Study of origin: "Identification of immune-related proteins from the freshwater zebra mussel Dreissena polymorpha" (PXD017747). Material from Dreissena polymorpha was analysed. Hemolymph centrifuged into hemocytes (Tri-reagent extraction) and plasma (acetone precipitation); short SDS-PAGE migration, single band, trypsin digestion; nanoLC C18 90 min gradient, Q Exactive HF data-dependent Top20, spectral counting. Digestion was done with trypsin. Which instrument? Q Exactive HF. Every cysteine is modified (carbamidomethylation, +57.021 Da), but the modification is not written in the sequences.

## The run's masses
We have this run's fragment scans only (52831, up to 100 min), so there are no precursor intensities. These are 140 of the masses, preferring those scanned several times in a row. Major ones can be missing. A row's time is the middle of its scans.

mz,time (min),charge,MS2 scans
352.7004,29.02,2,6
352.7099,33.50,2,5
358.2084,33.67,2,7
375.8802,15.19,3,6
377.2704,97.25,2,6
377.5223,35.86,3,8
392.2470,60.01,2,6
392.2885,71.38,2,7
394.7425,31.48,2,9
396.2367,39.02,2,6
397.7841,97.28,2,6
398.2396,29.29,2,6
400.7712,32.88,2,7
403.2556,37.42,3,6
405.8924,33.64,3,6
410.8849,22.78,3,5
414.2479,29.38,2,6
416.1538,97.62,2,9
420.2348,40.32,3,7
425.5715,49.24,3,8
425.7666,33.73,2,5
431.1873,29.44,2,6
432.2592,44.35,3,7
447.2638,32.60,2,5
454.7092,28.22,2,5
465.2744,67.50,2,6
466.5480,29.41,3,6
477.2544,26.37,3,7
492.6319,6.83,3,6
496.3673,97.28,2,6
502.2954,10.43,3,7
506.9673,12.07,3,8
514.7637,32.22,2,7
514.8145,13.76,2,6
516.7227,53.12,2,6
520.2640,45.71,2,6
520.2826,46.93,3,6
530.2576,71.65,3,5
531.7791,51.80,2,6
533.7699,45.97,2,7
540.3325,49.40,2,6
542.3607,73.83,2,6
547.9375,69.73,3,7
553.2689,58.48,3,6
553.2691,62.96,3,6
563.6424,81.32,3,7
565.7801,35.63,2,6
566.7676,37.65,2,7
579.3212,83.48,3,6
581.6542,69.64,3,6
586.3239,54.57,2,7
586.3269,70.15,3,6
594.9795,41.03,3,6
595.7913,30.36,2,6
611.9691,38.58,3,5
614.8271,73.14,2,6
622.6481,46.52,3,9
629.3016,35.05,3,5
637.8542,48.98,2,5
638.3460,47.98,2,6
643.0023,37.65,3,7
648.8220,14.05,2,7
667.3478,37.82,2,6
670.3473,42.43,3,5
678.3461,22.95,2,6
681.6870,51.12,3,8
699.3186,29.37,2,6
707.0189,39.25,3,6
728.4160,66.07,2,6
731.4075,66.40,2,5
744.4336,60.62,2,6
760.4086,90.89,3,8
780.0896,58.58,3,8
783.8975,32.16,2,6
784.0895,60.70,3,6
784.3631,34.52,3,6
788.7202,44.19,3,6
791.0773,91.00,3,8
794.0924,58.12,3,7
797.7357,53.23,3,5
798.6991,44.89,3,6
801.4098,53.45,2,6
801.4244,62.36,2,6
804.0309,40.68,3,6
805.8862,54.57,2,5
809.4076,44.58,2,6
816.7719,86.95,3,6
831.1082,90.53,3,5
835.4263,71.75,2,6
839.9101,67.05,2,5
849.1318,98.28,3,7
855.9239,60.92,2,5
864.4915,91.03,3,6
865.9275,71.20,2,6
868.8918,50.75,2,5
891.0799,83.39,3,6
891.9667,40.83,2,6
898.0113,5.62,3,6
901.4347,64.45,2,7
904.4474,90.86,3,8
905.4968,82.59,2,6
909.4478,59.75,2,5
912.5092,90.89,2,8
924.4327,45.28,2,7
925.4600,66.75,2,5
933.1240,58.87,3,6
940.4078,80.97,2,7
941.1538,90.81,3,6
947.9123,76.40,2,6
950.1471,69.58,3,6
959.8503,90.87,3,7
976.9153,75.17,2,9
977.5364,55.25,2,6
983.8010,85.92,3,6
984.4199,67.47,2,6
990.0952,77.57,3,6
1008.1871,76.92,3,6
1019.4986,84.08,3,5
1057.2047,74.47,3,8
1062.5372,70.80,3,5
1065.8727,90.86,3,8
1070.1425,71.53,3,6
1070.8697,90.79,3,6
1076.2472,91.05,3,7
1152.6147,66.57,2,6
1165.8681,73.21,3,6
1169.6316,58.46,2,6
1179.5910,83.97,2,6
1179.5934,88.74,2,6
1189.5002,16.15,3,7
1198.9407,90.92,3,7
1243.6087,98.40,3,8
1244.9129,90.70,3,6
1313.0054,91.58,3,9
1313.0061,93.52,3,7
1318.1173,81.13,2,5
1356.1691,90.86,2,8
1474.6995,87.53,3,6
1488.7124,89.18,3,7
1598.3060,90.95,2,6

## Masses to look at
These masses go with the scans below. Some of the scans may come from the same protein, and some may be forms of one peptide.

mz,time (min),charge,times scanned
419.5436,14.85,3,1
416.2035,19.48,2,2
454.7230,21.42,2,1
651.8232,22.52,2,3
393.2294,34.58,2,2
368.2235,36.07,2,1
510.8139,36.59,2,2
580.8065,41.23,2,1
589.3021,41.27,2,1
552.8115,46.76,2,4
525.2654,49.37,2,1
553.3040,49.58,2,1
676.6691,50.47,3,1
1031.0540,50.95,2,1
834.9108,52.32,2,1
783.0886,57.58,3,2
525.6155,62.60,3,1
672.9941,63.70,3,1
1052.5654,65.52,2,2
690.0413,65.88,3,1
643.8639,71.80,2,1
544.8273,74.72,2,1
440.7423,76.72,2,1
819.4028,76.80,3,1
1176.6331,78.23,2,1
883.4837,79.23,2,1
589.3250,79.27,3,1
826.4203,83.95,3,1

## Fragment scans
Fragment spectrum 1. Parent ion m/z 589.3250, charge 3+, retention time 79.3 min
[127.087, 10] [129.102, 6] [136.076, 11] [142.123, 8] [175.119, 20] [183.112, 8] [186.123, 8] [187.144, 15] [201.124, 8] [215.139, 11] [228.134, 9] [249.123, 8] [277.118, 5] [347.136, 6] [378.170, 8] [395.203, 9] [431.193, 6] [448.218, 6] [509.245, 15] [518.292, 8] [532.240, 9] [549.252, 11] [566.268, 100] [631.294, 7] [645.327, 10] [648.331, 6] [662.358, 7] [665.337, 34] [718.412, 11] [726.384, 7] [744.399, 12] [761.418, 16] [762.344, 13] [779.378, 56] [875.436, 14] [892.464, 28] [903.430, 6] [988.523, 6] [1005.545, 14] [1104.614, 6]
Candidates, best first: {"ITFEK[Carbamyl]VILNVGNGYR": 0.90}
Protein: C1q domain-containing protein (DPMN_013942, A0A9D4S304)
Assigned peaks: 175.119 [y1], 395.203 [y3], 509.245 [y4], 566.268 [y5], 665.337 [y6], 779.378 [y7], 892.464 [y8], 1005.545 [y9], 1104.614 [y10], 215.139 [b2], 761.418 [b6], 875.436 [y8-NH3], 988.523 [y9-NH3], 645.327 [b5-NH3], 744.399 [b6-NH3], 187.144 [a2], 228.134 [internal-LN], 249.123 [internal-TF], 277.118 [internal-FE], 448.218 [internal-FEK[Carbamyl]], 136.076 [Imm-Y]

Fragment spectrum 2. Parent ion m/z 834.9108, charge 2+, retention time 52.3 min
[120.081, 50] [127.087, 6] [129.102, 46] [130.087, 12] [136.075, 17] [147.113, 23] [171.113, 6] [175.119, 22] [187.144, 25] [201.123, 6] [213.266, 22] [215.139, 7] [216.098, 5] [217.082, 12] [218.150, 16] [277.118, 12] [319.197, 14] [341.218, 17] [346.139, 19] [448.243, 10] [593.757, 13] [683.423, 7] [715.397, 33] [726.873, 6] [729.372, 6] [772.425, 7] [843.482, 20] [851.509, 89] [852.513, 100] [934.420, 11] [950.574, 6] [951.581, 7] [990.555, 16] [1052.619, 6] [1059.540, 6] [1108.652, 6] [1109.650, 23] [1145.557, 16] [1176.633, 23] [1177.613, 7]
Candidates, best first: {"DTFEGEFKGPIETAK": 0.99}
Protein: E1 ubiquitin-activating enzyme (DPMN_121144, A0A9D4JP70)
Assigned peaks: 147.113 [y1], 218.150 [y2], 319.197 [y3], 448.243 [y4], 715.397 [y7], 843.482 [y8], 990.555 [y9], 1176.633 [y11], 726.873 [y13++], 217.082 [b2], 129.102 [y1-H2O], 130.087 [y1-NH3], 201.123 [y2-NH3], 346.139 [b3-H2O], 120.081 [Imm-F]
Probable second peptide in the scan: TIENTGTVPAPAVQIR (2+), giving 175.119 [y1], 215.139 [b2], 683.423 [y6], 851.509 [y8], 950.574 [y9], 1108.652 [y11]

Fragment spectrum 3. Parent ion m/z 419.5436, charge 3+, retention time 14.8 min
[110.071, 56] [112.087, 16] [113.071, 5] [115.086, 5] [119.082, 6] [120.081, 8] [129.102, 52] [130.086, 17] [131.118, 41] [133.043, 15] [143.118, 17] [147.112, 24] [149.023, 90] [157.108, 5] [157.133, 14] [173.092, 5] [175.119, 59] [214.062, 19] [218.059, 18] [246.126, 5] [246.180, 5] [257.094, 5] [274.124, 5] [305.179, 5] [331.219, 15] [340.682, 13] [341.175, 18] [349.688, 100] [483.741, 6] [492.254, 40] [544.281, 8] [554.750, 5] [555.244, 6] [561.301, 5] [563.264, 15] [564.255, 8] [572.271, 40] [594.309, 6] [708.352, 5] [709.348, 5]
Candidates, best first: {"LCGIDHTERR": 0.99}
Protein: Phorbol-ester/DAG-type domain-containing protein (DPMN_041176, A0A9D4CWC5)
Assigned peaks: 175.119 [y1], 331.219 [y2], 349.688 [y5++], 492.254 [y8++], 572.271 [y9++], 274.124 [b2], 157.108 [y1-H2O], 544.281 [y4-NH3], 340.682 [y5-H2O++], 341.175 [y5-NH3++], 483.741 [y8-NH3++], 563.264 [y9-H2O++], 246.126 [a2], 218.059 [internal-CG], 110.071 [Imm-H], 112.087 [Imm-R-NH3], 133.043 [Imm-C(cam)]

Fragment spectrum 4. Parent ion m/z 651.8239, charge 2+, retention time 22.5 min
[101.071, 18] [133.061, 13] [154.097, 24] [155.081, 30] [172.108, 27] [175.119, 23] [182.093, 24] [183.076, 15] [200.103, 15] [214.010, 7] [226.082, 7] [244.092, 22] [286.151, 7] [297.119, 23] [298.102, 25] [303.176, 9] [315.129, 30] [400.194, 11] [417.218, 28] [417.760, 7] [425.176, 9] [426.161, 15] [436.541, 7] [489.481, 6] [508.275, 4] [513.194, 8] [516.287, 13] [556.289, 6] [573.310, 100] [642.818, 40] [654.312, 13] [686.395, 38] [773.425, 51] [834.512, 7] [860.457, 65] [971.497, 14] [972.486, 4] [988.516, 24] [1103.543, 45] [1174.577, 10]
Candidates, best first: {"QADQSSIGVNQR": 0.99}
Protein: C1q domain-containing protein (DPMN_013942, A0A9D4S304)
Assigned peaks: 175.119 [y1], 303.176 [y2], 417.218 [y3], 516.287 [y4], 573.310 [y5], 686.395 [y6], 773.425 [y7], 860.457 [y8], 988.516 [y9], 1103.543 [y10], 1174.577 [y11], 200.103 [b2], 315.129 [b3], 286.151 [y2-NH3], 400.194 [y3-NH3], 556.289 [y5-NH3], 971.497 [y9-NH3], 182.093 [b2-H2O], 183.076 [b2-NH3], 297.119 [b3-H2O], 298.102 [b3-NH3], 425.176 [b4-H2O], 426.161 [b4-NH3], 513.194 [b5-NH3], 101.071 [a1], 172.108 [a2], 642.818 [prec-H2O++], 244.092 [internal-DQ]

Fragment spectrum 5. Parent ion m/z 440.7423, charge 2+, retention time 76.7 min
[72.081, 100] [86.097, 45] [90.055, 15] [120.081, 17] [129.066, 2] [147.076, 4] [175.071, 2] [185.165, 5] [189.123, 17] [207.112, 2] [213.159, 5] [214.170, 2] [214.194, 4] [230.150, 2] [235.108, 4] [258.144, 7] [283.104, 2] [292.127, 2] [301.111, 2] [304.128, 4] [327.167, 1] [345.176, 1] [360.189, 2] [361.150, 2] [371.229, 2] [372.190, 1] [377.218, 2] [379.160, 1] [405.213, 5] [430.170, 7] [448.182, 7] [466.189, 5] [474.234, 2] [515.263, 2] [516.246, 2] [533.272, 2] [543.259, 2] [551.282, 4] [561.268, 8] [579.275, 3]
Candidates, best first: {"SSFSGILVA": 0.95}
Protein: C1q domain-containing protein (DPMN_013942, A0A9D4S304)
Assigned peaks: 90.055 [y1], 189.123 [y2], 175.071 [b2], 466.189 [b5], 579.275 [b6], 304.128 [b3-H2O], 448.182 [b5-H2O], 561.268 [b6-H2O], 147.076 [a2], 551.282 [a6], 185.165 [internal-LV-CO], 207.112 [internal-SF-CO], 213.159 [internal-LV], 235.108 [internal-SF], 258.144 [internal-SGI], 292.127 [internal-FSG], 371.229 [internal-SGIL], 379.160 [internal-SFSG], 405.213 [internal-FSGI], 72.081 [Imm-V], 86.097 [Imm-L/I], 120.081 [Imm-F]

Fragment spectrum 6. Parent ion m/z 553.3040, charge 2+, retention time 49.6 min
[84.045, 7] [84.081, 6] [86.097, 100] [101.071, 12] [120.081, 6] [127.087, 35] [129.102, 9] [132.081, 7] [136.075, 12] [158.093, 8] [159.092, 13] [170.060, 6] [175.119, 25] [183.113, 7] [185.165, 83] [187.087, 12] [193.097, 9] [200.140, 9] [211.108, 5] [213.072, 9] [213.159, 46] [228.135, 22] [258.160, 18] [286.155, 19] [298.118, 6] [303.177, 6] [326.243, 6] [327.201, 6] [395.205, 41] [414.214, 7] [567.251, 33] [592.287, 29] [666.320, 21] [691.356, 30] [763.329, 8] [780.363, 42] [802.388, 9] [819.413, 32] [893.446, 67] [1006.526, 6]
Candidates, best first: {"VILNVGN[Deamidated]GYR": 0.98}
Protein: C1q domain-containing protein (DPMN_013942, A0A9D4S304)
Assigned peaks: 175.119 [y1], 395.205 [y3], 567.251 [y5], 666.320 [y6], 780.363 [y7], 893.446 [y8], 1006.526 [y9], 213.159 [b2], 326.243 [b3], 158.093 [y1-NH3], 763.329 [y7-NH3], 185.165 [a2], 200.140 [internal-LN-CO], 228.135 [internal-LN], 327.201 [internal-LNV], 86.097 [Imm-L/I], 136.075 [Imm-Y]

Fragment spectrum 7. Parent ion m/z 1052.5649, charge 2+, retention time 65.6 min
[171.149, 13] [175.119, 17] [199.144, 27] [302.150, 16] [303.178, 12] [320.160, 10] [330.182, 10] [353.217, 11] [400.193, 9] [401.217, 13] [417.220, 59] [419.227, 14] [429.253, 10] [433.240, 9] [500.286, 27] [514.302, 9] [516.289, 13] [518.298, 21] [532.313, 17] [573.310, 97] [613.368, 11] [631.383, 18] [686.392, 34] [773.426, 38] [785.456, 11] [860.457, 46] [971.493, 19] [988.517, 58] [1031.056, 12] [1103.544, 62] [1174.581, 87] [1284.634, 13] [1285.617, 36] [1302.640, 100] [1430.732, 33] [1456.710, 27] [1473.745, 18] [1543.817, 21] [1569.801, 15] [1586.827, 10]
Relative to scan 4, the neutral mass is about 801.48 Da heavier. Recurring here: scan 4's y4, y5, y6, y7, y8, y9, y10 and y11.
Candidates, best first: {"VVFTALK[Carbamyl]QADQSSIGVNQR": 0.90}
Protein: C1q domain-containing protein (DPMN_013942, A0A9D4S304)
Assigned peaks: 175.119 [y1], 303.178 [y2], 417.220 [y3], 516.289 [y4], 573.310 [y5], 686.392 [y6], 773.426 [y7], 860.457 [y8], 988.517 [y9], 1103.544 [y10], 1174.581 [y11], 1302.640 [y12], 1473.745 [y13], 1586.827 [y14], 199.144 [b2], 518.298 [b5], 631.383 [b6], 400.193 [y3-NH3], 971.493 [y9-NH3], 1284.634 [y12-H2O], 1285.617 [y12-NH3], 1456.710 [y13-NH3], 1569.801 [y14-NH3], 429.253 [b4-H2O], 500.286 [b5-H2O], 613.368 [b6-H2O], 785.456 [b7-NH3], 171.149 [a2], 302.150 [internal-FTA-H2O], 320.160 [internal-FTA], 419.227 [internal-VFTA]

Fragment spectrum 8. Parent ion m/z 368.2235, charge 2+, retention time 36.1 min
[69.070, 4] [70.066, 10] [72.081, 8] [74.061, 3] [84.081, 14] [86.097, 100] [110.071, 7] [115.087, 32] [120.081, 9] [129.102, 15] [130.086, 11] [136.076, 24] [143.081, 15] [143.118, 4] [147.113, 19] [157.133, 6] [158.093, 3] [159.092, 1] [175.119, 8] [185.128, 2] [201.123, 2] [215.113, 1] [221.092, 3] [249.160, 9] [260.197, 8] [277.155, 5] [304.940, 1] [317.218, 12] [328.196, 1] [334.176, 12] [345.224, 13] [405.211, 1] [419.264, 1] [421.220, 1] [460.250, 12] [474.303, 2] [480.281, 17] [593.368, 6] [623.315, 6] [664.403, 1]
Candidates, best first: {"AAIYGIK": 0.99}
Protein: E1 ubiquitin-activating enzyme (DPMN_121144, A0A9D4JP70)
Assigned peaks: 147.113 [y1], 260.197 [y2], 317.218 [y3], 480.281 [y4], 593.368 [y5], 664.403 [y6], 143.081 [b2], 129.102 [y1-H2O], 130.086 [y1-NH3], 115.087 [a2], 157.133 [internal-AI-CO], 185.128 [internal-AI], 221.092 [internal-YG], 249.160 [internal-IY-CO], 277.155 [internal-IY], 334.176 [internal-IYG], 405.211 [internal-AIYG], 84.081 [Imm-K-NH3], 86.097 [Imm-L/I], 136.076 [Imm-Y]

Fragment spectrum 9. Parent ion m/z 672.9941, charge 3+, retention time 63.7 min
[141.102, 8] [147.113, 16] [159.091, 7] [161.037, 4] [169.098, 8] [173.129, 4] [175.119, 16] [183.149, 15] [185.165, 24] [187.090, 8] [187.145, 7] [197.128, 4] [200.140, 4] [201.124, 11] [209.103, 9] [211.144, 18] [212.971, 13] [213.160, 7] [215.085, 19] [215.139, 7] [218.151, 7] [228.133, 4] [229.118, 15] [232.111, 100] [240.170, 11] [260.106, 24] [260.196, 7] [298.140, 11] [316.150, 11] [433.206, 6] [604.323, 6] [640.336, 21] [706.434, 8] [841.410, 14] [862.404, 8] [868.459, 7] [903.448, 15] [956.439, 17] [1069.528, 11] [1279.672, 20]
Candidates, best first: {"CVLDSYPLIDGHNDLSAK": 0.90}
Protein: Dipeptidase (DPMN_063759, A0A9D4CBJ7)
Assigned peaks: 147.113 [y1], 218.151 [y2], 841.410 [y8], 956.439 [y9], 1069.528 [y10], 1279.672 [y12], 640.336 [y12++], 260.106 [b2], 200.140 [y2-H2O], 201.124 [y2-NH3], 232.111 [a2], 183.149 [internal-PL-CO], 185.165 [internal-VL-CO], 211.144 [internal-PL], 213.160 [internal-VL], 229.118 [internal-LD], 298.140 [internal-LDS-H2O], 316.150 [internal-LDS]

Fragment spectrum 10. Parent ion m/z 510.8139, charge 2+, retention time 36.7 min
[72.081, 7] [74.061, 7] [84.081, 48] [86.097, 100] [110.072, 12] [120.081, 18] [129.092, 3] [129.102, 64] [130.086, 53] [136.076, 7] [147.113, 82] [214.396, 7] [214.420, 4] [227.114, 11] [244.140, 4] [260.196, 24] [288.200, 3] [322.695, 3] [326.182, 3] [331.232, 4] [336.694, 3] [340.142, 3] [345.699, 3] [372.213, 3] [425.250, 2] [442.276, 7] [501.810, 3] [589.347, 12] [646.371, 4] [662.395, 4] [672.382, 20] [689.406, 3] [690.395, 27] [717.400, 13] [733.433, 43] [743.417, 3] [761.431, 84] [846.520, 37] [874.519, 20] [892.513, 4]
Candidates, best first: {"SRVVFTALK": 0.99}
Protein: C1q domain-containing protein (DPMN_013942, A0A9D4S304)
Assigned peaks: 147.113 [y1], 260.196 [y2], 331.232 [y3], 244.140 [b2], 442.276 [b4], 589.347 [b5], 690.395 [b6], 345.699 [b6++], 761.431 [b7], 874.519 [b8], 129.102 [y1-H2O], 130.086 [y1-NH3], 227.114 [b2-NH3], 326.182 [b3-NH3], 425.250 [b4-NH3], 672.382 [b6-H2O], 336.694 [b6-H2O++], 743.417 [b7-H2O], 372.213 [b7-H2O++], 662.395 [a6], 733.433 [a7], 846.520 [a8], 501.810 [prec-H2O++], 72.081 [Imm-V], 74.061 [Imm-T], 84.081 [Imm-K-NH3], 86.097 [Imm-L/I], 120.081 [Imm-F]

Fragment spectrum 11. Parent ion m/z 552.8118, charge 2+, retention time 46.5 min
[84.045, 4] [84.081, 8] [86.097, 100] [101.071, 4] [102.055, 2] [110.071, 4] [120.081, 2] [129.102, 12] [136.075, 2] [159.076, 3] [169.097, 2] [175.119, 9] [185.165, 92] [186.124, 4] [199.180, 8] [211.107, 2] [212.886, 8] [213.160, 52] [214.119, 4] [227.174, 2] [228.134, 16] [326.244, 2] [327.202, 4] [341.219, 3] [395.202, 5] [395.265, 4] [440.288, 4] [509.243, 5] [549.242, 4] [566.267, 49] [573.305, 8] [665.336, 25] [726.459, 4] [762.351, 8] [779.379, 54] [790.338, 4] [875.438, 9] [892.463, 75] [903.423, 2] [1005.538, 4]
Against scan 6, this peptide measures about 0.98 Da lighter. Recurring here: that scan's b2, b3, y1 and y3. Moved by the same mass: scan 6's y5 to 566.267, y6 to 665.336, y7 to 779.379, y8 to 892.463, y9 to 1005.538.
Candidates, best first: {"VILNVGNGYR": 0.99}
Protein: C1q domain-containing protein (DPMN_013942, A0A9D4S304)
Assigned peaks: 175.119 [y1], 395.202 [y3], 509.243 [y4], 566.267 [y5], 665.336 [y6], 779.379 [y7], 892.463 [y8], 1005.538 [y9], 213.160 [b2], 326.244 [b3], 440.288 [b4], 549.242 [y5-NH3], 762.351 [y7-NH3], 875.438 [y8-NH3], 185.165 [a2], 186.124 [internal-NV-CO], 199.180 [internal-IL-CO], 214.119 [internal-NV], 227.174 [internal-IL], 228.134 [internal-LN], 327.202 [internal-LNV], 341.219 [internal-ILN], 86.097 [Imm-L/I], 136.075 [Imm-Y]

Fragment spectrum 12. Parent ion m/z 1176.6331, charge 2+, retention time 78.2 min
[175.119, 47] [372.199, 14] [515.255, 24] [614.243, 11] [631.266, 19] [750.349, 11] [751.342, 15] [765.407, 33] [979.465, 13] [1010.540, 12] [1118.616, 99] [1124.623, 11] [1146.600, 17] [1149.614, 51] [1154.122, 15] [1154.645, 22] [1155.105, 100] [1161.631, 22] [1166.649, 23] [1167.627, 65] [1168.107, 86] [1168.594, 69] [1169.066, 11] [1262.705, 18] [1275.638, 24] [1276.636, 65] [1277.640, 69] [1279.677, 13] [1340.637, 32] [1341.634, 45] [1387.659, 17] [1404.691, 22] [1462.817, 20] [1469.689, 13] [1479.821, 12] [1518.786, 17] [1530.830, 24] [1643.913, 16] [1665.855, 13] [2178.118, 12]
Candidates, best first: {"DSNTNVQITVIPWIVRPNER with an M+1 precursor": 0.90}
Protein: Uncharacterized protein (DPMN_037632, A0A9D4MDX9)
Assigned peaks: 175.119 [y1], 515.255 [y4], 1166.649 [y9], 1479.821 [y12], 1118.616 [y19++], 631.266 [b6], 1149.614 [y9-NH3], 1262.705 [y10-NH3], 1462.817 [y12-NH3], 614.243 [b6-NH3], 1168.594 [b11-NH3], 1167.627 [prec-NH3++]

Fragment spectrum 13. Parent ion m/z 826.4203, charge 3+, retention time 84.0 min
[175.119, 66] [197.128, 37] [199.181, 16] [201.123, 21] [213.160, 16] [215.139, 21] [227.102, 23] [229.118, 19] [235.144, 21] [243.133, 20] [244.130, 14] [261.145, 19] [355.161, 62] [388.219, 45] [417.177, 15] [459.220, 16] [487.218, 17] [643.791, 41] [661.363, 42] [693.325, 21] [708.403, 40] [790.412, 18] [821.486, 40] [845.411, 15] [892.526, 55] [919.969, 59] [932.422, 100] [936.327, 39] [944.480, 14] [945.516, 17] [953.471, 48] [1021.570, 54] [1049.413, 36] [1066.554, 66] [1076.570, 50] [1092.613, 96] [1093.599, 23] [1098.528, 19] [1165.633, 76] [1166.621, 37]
Candidates, best first: {"SGHAVHEDVPEQVAEALATFLTR": 0.90}
Protein: Protein phosphatase methylesterase 1 (DPMN_116864, A0A9D4KPQ3)
Assigned peaks: 175.119 [y1], 708.403 [y6], 821.486 [y7], 892.526 [y8], 1021.570 [y9], 1092.613 [y10], 417.177 [b8++], 932.422 [b9], 643.791 [b12++], 693.325 [b13++], 355.161 [internal-PEQ]

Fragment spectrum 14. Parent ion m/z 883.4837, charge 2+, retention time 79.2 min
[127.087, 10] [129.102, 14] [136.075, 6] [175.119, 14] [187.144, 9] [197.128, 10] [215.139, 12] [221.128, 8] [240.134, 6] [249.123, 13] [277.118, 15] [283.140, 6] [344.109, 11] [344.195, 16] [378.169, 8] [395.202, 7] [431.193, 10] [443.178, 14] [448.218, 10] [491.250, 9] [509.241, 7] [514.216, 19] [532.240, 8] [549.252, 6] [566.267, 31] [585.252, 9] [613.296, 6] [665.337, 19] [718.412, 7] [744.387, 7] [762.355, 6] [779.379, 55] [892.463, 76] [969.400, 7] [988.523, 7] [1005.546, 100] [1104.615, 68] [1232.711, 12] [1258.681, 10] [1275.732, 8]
Candidates, best first: no peptide assigned

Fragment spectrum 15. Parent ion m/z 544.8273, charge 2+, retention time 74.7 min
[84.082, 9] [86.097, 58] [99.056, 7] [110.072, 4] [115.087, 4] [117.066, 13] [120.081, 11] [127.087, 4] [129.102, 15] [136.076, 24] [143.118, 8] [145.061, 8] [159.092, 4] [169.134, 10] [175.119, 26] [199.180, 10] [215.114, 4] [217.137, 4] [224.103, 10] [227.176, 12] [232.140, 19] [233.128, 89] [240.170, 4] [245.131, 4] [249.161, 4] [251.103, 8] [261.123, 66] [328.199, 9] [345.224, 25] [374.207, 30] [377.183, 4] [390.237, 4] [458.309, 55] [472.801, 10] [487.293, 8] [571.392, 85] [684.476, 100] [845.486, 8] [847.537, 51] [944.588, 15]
Candidates, best first: no reliable match

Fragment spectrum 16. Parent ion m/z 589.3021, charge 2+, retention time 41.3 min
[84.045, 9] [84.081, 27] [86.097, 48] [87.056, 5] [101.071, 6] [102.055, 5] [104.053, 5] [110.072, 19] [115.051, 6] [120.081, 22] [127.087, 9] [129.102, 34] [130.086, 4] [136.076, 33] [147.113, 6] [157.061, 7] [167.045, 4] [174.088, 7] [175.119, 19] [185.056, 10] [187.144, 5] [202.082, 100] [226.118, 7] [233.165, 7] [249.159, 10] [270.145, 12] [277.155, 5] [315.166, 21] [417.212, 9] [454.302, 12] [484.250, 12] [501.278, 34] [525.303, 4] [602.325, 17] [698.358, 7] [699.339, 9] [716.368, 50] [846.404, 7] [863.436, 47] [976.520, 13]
Candidates, best first: {"SNLFNTPQTR": 0.99}
Protein: Dipeptidase (DPMN_063759, A0A9D4CBJ7)
Assigned peaks: 175.119 [y1], 501.278 [y4], 602.325 [y5], 716.368 [y6], 863.436 [y7], 976.520 [y8], 202.082 [b2], 315.166 [b3], 484.250 [y4-NH3], 698.358 [y6-H2O], 699.339 [y6-NH3], 846.404 [y7-NH3], 185.056 [b2-NH3], 174.088 [a2], 226.118 [internal-PQ], 84.045 [Imm-Q-NH3], 86.097 [Imm-L/I], 87.056 [Imm-N], 101.071 [Imm-Q], 120.081 [Imm-F]

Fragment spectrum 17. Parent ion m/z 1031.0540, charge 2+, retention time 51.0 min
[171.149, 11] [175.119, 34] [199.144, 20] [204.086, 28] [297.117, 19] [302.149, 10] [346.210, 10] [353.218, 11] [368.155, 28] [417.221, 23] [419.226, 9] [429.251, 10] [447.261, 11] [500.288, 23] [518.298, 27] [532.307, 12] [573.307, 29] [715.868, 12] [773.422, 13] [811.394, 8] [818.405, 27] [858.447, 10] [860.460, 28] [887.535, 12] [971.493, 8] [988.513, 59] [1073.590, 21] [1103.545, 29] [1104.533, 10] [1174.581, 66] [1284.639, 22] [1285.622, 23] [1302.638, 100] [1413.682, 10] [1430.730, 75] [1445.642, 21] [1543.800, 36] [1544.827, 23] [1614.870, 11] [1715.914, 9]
Relative to scan 7, this peptide measures about 43.02 Da lighter. The peaks in common include that scan's y3, y5, y7, y8, y9, y10, y11 and y12. Moved by the same mass: that scan's y13 to 1430.730, y14 to 1543.800.
Candidates, best first: {"VVFTALKQADQSSIGVNQR": 0.99}
Protein: C1q domain-containing protein (DPMN_013942, A0A9D4S304)
Assigned peaks: 175.119 [y1], 417.221 [y3], 573.307 [y5], 773.422 [y7], 860.460 [y8], 988.513 [y9], 1103.545 [y10], 1174.581 [y11], 1302.638 [y12], 1430.730 [y13], 715.868 [y13++], 1543.800 [y14], 1614.870 [y15], 1715.914 [y16], 858.447 [y16++], 199.144 [b2], 346.210 [b3], 447.261 [b4], 518.298 [b5], 887.535 [b8], 1073.590 [b10], 971.493 [y9-NH3], 1284.639 [y12-H2O], 1285.622 [y12-NH3], 1413.682 [y13-NH3], 429.251 [b4-H2O], 500.288 [b5-H2O], 171.149 [a2], 419.226 [internal-VFTA]

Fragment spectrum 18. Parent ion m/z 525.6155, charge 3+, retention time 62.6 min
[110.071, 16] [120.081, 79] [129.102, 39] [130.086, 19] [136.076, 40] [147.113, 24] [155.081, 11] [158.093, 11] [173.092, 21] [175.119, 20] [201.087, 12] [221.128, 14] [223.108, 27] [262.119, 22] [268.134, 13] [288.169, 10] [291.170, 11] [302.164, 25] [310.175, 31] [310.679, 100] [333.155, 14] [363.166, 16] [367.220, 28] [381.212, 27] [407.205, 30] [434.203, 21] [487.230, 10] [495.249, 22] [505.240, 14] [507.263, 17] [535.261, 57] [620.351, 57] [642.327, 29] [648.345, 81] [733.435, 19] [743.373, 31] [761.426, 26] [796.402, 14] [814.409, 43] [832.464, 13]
Candidates, best first: {"SYRQLLATFNAYK": 0.75}
Assigned peaks: 147.113 [y1], 310.175 [y2], 381.212 [y3], 495.249 [y4], 642.327 [y5], 743.373 [y6], 814.409 [y7], 407.205 [b3], 535.261 [b4], 268.134 [b4++], 648.345 [b5], 761.426 [b6], 832.464 [b7], 129.102 [y1-H2O], 130.086 [y1-NH3], 796.402 [y7-H2O], 223.108 [a2], 507.263 [a4], 620.351 [a5], 733.435 [a6], 155.081 [internal-AT-H2O], 173.092 [internal-AT], 262.119 [internal-FN], 333.155 [internal-FNA], 363.166 [internal-TFN], 434.203 [internal-ATFN], 120.081 [Imm-F], 136.076 [Imm-Y]

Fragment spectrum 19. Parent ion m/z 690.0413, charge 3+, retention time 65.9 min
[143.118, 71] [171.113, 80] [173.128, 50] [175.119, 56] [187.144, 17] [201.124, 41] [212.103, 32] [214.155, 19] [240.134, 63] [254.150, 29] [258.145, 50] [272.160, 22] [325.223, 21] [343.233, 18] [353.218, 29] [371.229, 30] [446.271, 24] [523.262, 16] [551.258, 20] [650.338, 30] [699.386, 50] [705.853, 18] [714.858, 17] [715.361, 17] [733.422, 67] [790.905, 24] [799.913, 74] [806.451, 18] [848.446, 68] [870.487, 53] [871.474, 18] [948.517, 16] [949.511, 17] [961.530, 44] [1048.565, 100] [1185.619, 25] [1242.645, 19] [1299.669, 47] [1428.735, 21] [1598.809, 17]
Candidates, best first: {"VASLVGLEGGHSIDSSLGTLR": 0.99}
Protein: Dipeptidase (DPMN_063759, A0A9D4CBJ7)
Assigned peaks: 175.119 [y1], 446.271 [y4], 733.422 [y7], 848.446 [y8], 961.530 [y9], 1048.565 [y10], 1185.619 [y11], 1242.645 [y12], 1299.669 [y13], 650.338 [y13++], 714.858 [y14++], 1598.809 [y16], 799.913 [y16++], 949.511 [y19++], 171.113 [b2], 258.145 [b3], 371.229 [b4], 705.853 [y14-H2O++], 790.905 [y16-H2O++], 240.134 [b3-H2O], 353.218 [b4-H2O], 143.118 [a2], 343.233 [a4], 173.128 [internal-SL-CO], 201.124 [internal-SL], 254.150 [internal-ASL-H2O], 272.160 [internal-ASL], 715.361 [y14++ 13C]

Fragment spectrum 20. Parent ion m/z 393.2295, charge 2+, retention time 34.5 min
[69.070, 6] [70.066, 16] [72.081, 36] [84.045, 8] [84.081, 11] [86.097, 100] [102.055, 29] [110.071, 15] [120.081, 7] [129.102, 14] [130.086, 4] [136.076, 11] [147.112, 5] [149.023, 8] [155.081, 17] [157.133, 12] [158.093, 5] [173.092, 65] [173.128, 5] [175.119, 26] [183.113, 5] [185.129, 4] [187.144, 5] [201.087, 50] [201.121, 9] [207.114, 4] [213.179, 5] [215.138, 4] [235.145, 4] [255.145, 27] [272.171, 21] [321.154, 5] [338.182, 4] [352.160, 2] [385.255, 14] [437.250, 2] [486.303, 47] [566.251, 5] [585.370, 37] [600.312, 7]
Candidates, best first: {"AEVTLPR": 0.98}
Protein: E1 ubiquitin-activating enzyme (DPMN_121144, A0A9D4JP70)
Assigned peaks: 175.119 [y1], 272.171 [y2], 385.255 [y3], 486.303 [y4], 585.370 [y5], 201.087 [b2], 158.093 [y1-NH3], 255.145 [y2-NH3], 235.145 [y4-NH3++], 173.092 [a2], 187.144 [internal-TL-CO], 215.138 [internal-TL], 70.066 [Imm-P], 72.081 [Imm-V], 84.045 [Imm-E-H2O], 86.097 [Imm-L/I], 102.055 [Imm-E]

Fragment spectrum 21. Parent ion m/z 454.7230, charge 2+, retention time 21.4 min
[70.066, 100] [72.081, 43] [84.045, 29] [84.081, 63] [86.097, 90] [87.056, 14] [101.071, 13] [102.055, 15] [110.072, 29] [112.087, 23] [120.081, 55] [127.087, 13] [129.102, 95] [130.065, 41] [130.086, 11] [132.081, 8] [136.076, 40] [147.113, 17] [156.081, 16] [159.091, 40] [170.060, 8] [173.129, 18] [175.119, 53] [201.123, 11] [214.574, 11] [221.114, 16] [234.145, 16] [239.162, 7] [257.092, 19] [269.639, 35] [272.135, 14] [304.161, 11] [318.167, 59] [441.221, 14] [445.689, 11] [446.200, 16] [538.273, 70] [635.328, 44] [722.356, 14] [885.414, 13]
Candidates, best first: {"WSPPHER": 0.99}
Protein: Major facilitator superfamily (MFS) profile domain-containing protein (DPMN_078907, A0A9D3YTF6)
Assigned peaks: 175.119 [y1], 304.161 [y2], 441.221 [y3], 538.273 [y4], 269.639 [y4++], 635.328 [y5], 318.167 [y5++], 722.356 [y6], 70.066 [Imm-P], 84.045 [Imm-E-H2O], 102.055 [Imm-E], 110.072 [Imm-H], 112.087 [Imm-R-NH3], 159.091 [Imm-W]

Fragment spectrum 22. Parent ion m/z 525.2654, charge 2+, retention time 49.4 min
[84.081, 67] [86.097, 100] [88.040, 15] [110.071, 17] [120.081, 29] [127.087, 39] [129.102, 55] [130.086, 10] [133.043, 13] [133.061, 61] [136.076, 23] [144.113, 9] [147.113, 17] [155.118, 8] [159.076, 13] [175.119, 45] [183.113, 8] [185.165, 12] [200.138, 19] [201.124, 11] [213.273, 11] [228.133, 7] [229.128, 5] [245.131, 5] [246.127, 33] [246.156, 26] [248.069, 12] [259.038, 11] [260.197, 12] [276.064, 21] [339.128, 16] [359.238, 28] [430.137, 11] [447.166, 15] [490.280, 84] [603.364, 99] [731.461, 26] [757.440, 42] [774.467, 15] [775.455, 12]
Candidates, best first: {"DCK[Carbamyl]LMIAR": 0.90}
Protein: Uncharacterized protein (DPMN_037632, A0A9D4MDX9)
Assigned peaks: 175.119 [y1], 246.156 [y2], 359.238 [y3], 490.280 [y4], 603.364 [y5], 774.467 [y6], 276.064 [b2], 447.166 [b3], 229.128 [y2-NH3], 757.440 [y6-NH3], 430.137 [b3-NH3], 88.040 [a1], 248.069 [a2], 245.131 [internal-LM], 86.097 [Imm-L/I], 133.043 [Imm-C(cam)]

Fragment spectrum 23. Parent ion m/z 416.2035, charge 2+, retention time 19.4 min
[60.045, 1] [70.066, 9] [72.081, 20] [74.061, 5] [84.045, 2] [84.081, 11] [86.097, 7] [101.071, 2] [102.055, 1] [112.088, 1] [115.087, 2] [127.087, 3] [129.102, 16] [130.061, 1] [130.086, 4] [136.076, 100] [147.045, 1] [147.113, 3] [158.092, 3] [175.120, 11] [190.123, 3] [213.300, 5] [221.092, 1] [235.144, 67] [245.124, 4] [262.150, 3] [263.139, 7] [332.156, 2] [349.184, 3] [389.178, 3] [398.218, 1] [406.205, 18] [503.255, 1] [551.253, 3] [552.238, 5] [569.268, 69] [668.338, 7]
Candidates, best first: {"YVYGSSR": 0.99}
Protein: C1q domain-containing protein (DPMN_013942, A0A9D4S304)
Assigned peaks: 175.120 [y1], 262.150 [y2], 349.184 [y3], 406.205 [y4], 569.268 [y5], 668.338 [y6], 263.139 [b2], 158.092 [y1-NH3], 332.156 [y3-NH3], 389.178 [y4-NH3], 551.253 [y5-H2O], 235.144 [a2], 221.092 [internal-YG], 60.045 [Imm-S], 72.081 [Imm-V], 112.088 [Imm-R-NH3], 136.076 [Imm-Y]

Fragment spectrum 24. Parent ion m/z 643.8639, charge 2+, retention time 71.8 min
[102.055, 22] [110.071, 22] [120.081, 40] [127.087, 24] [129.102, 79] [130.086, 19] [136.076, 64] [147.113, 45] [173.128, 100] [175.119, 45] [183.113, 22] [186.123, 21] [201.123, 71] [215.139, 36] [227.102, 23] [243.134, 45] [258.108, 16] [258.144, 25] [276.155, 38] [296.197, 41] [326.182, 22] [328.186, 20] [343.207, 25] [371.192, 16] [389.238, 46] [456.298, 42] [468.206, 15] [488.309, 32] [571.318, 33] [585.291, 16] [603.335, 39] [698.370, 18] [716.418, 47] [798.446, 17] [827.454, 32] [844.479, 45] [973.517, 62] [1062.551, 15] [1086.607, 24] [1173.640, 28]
Candidates, best first: {"LSLEQLDVIEK": 0.99}
Protein: a variant or close relative of Dipeptidase (DPMN_063759, A0A9D4CBJ7)
Assigned peaks: 147.113 [y1], 276.155 [y2], 389.238 [y3], 488.309 [y4], 603.335 [y5], 716.418 [y6], 844.479 [y7], 973.517 [y8], 1086.607 [y9], 1173.640 [y10], 201.123 [b2], 129.102 [y1-H2O], 130.086 [y1-NH3], 258.144 [y2-H2O], 827.454 [y7-NH3], 183.113 [b2-H2O], 296.197 [b3-H2O], 173.128 [a2], 215.139 [internal-LE-CO], 243.134 [internal-LE], 258.108 [internal-EQ], 328.186 [internal-LDV], 371.192 [internal-LEQ], 102.055 [Imm-E]

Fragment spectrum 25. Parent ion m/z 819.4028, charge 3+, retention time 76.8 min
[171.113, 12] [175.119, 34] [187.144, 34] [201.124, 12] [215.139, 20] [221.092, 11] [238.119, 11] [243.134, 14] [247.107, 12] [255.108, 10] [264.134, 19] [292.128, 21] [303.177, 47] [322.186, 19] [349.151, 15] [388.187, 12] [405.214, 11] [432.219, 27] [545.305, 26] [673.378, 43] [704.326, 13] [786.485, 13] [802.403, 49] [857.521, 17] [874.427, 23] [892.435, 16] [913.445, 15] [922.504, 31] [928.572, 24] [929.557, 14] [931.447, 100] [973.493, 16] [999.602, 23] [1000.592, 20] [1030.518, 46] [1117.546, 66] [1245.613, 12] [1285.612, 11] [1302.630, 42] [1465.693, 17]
Candidates, best first: {"QYIETSLGVYGQSVEEQLEQR": 0.99}
Protein: Major facilitator superfamily (MFS) profile domain-containing protein (DPMN_078907, A0A9D3YTF6)
Assigned peaks: 175.119 [y1], 303.177 [y2], 432.219 [y3], 545.305 [y4], 802.403 [y6], 931.447 [y7], 1030.518 [y8], 1117.546 [y9], 1245.613 [y10], 1302.630 [y11], 1465.693 [y12], 292.128 [b2], 405.214 [b3], 892.435 [b8], 913.445 [y7-H2O], 1285.612 [y11-NH3], 388.187 [b3-NH3], 704.326 [b6-H2O], 874.427 [b8-H2O], 973.493 [b9-H2O], 264.134 [a2], 171.113 [internal-LG], 201.124 [internal-SL], 215.139 [internal-IE-CO], 221.092 [internal-YG], 243.134 [internal-IE], 349.151 [internal-YGQ]

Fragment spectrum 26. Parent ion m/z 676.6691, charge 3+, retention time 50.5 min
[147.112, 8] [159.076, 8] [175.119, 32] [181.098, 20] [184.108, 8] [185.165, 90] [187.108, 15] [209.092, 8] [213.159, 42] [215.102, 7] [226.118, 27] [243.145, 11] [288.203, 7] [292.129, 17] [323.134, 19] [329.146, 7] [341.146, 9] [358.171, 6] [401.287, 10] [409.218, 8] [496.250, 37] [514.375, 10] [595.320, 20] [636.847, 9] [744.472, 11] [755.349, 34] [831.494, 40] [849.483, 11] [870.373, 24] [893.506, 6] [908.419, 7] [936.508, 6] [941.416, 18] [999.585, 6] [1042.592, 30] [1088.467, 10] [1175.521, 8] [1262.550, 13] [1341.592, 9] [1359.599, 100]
Candidates, best first: {"VLVDNKPSSFADCVSYAR": 0.99}
Protein: E1 ubiquitin-activating enzyme (DPMN_121144, A0A9D4JP70)
Assigned peaks: 175.119 [y1], 409.218 [y3], 496.250 [y4], 595.320 [y5], 755.349 [y6], 870.373 [y7], 941.416 [y8], 1175.521 [y10], 1262.550 [y11], 1359.599 [y12], 908.419 [y16++], 213.159 [b2], 1341.592 [y12-H2O], 185.165 [a2], 187.108 [internal-VS], 215.102 [internal-VD], 243.145 [internal-NK], 329.146 [internal-VDN], 358.171 [internal-DNK]

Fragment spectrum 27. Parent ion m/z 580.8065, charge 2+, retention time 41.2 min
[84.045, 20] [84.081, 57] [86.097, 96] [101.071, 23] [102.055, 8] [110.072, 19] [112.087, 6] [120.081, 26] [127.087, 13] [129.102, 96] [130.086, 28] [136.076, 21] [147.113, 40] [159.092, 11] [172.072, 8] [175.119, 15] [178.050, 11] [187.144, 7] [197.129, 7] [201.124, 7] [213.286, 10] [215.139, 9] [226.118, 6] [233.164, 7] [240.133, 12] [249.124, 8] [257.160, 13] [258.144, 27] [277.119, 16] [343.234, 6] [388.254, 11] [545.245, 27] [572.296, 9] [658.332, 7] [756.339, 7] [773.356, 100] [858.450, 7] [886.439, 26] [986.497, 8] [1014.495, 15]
Candidates, best first: {"RWSDLDLQK": 0.99}
Protein: Dipeptidase (DPMN_063759, A0A9D4CBJ7)
Assigned peaks: 147.113 [y1], 388.254 [y3], 545.245 [b4], 658.332 [b5], 773.356 [b6], 886.439 [b7], 1014.495 [b8], 129.102 [y1-H2O], 130.086 [y1-NH3], 257.160 [y2-H2O], 258.144 [y2-NH3], 986.497 [y8-H2O], 858.450 [a7], 572.296 [prec-NH3++], 84.045 [Imm-Q-NH3], 84.081 [Imm-K-NH3], 86.097 [Imm-L/I], 101.071 [Imm-Q], 112.087 [Imm-R-NH3], 159.092 [Imm-W]

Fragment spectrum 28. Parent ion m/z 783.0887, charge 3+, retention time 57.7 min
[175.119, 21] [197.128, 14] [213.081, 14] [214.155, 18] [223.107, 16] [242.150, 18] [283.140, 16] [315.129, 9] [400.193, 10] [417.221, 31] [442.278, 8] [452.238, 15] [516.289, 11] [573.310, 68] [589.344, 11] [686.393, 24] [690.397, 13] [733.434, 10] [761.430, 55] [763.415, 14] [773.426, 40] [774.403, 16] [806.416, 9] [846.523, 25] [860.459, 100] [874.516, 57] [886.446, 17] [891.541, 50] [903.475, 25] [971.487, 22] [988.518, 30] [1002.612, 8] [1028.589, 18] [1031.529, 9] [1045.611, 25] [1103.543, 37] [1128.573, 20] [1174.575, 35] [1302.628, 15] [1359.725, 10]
Relative to scan 7, the neutral mass is about 243.13 Da heavier. Recurring here: that scan's y5, y6, y7, y8, y9, y10, y11 and y12. Moved by the same mass: scan 7's b2 to 442.278 (b4 here), b5 to 761.430 (b7 here), b6 to 874.516 (b8 here).
Candidates, best first: {"SRVVFTALK[Carbamyl]QADQSSIGVNQR": 0.90}
Protein: C1q domain-containing protein (DPMN_013942, A0A9D4S304)
Assigned peaks: 175.119 [y1], 417.221 [y3], 516.289 [y4], 573.310 [y5], 686.393 [y6], 773.426 [y7], 860.459 [y8], 988.518 [y9], 1103.543 [y10], 1174.575 [y11], 1302.628 [y12], 442.278 [b4], 589.344 [b5], 690.397 [b6], 761.430 [b7], 874.516 [b8], 1045.611 [b9], 1359.725 [b12], 400.193 [y3-NH3], 971.487 [y9-NH3], 1028.589 [b9-NH3], 733.434 [a7], 846.523 [a8], 315.129 [internal-QAD]

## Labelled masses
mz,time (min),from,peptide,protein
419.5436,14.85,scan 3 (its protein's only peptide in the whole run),LCGIDHTERR,Phorbol-ester/DAG-type domain-containing protein (A0A9D4CWC5) (rests on one peptide)
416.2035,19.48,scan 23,YVYGSSR,C1q domain-containing protein (A0A9D4S304)
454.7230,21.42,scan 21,WSPPHER,Major facilitator superfamily (MFS) profile domain-containing protein (A0A9D3YTF6)
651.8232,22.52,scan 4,QADQSSIGVNQR,C1q domain-containing protein (A0A9D4S304)
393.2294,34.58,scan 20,AEVTLPR,E1 ubiquitin-activating enzyme (A0A9D4JP70)
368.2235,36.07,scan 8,AAIYGIK,E1 ubiquitin-activating enzyme (A0A9D4JP70)
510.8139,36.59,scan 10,SRVVFTALK,C1q domain-containing protein (A0A9D4S304)
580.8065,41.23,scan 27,RWSDLDLQK,Dipeptidase (A0A9D4CBJ7)
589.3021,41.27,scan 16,SNLFNTPQTR,Dipeptidase (A0A9D4CBJ7)
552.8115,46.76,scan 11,VILNVGNGYR,C1q domain-containing protein (A0A9D4S304)
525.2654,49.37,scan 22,DCK[Carbamyl]LMIAR,Uncharacterized protein (A0A9D4MDX9)
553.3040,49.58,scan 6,VILNVGN[Deamidated]GYR,C1q domain-containing protein (A0A9D4S304)
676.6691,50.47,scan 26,VLVDNKPSSFADCVSYAR,E1 ubiquitin-activating enzyme (A0A9D4JP70)
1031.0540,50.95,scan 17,VVFTALKQADQSSIGVNQR,C1q domain-containing protein (A0A9D4S304)
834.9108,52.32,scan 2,DTFEGEFKGPIETAK,E1 ubiquitin-activating enzyme (A0A9D4JP70)
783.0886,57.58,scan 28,SRVVFTALK[Carbamyl]QADQSSIGVNQR,C1q domain-containing protein (A0A9D4S304)
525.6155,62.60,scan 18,SYRQLLATFNAYK (uncertain),-
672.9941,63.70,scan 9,CVLDSYPLIDGHNDLSAK,Dipeptidase (A0A9D4CBJ7)
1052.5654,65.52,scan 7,VVFTALK[Carbamyl]QADQSSIGVNQR,C1q domain-containing protein (A0A9D4S304)
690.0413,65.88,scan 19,VASLVGLEGGHSIDSSLGTLR,Dipeptidase (A0A9D4CBJ7)
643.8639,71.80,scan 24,LSLEQLDVIEK,a variant or close relative of Dipeptidase (A0A9D4CBJ7)
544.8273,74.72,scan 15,not assigned,-
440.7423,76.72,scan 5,SSFSGILVA,C1q domain-containing protein (A0A9D4S304)
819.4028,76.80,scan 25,QYIETSLGVYGQSVEEQLEQR,Major facilitator superfamily (MFS) profile domain-containing protein (A0A9D3YTF6)
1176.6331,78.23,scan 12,DSNTNVQITVIPWIVRPNER with an M+1 precursor,Uncharacterized protein (A0A9D4MDX9)
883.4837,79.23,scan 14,not assigned,-
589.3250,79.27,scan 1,ITFEK[Carbamyl]VILNVGNGYR,C1q domain-containing protein (A0A9D4S304)
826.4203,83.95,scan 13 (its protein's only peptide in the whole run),SGHAVHEDVPEQVAEALATFLTR,Protein phosphatase methylesterase 1 (A0A9D4KPQ3) (rests on one peptide)

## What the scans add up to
- Scans 1, 4, 5, 6, 7, 10, 11, 17, 23 and 28: 8 peptides of C1q domain-containing protein (DPMN_013942, A0A9D4S304). These scans cover residues 97-132 and 206-221 of its 221 residues.
- Scans 2, 8, 20 and 26: 4 peptides of E1 ubiquitin-activating enzyme (DPMN_121144, A0A9D4JP70). These scans cover residues 121-127, 642-656, 686-703 and 765-771 of its 1047 residues.
- Scans 9, 16, 19, 24 and 27: 5 peptides of Dipeptidase (DPMN_063759, A0A9D4CBJ7) or of its close relatives.
- Scans 12 and 22: 2 peptides of Uncharacterized protein (DPMN_037632, A0A9D4MDX9). These scans cover residues 55-62 and 71-90 of its 142 residues.
- Scans 21 and 25: 2 peptides of Major facilitator superfamily (MFS) profile domain-containing protein (DPMN_078907, A0A9D3YTF6). These scans cover residues 283-289 and 361-381 of its 622 residues.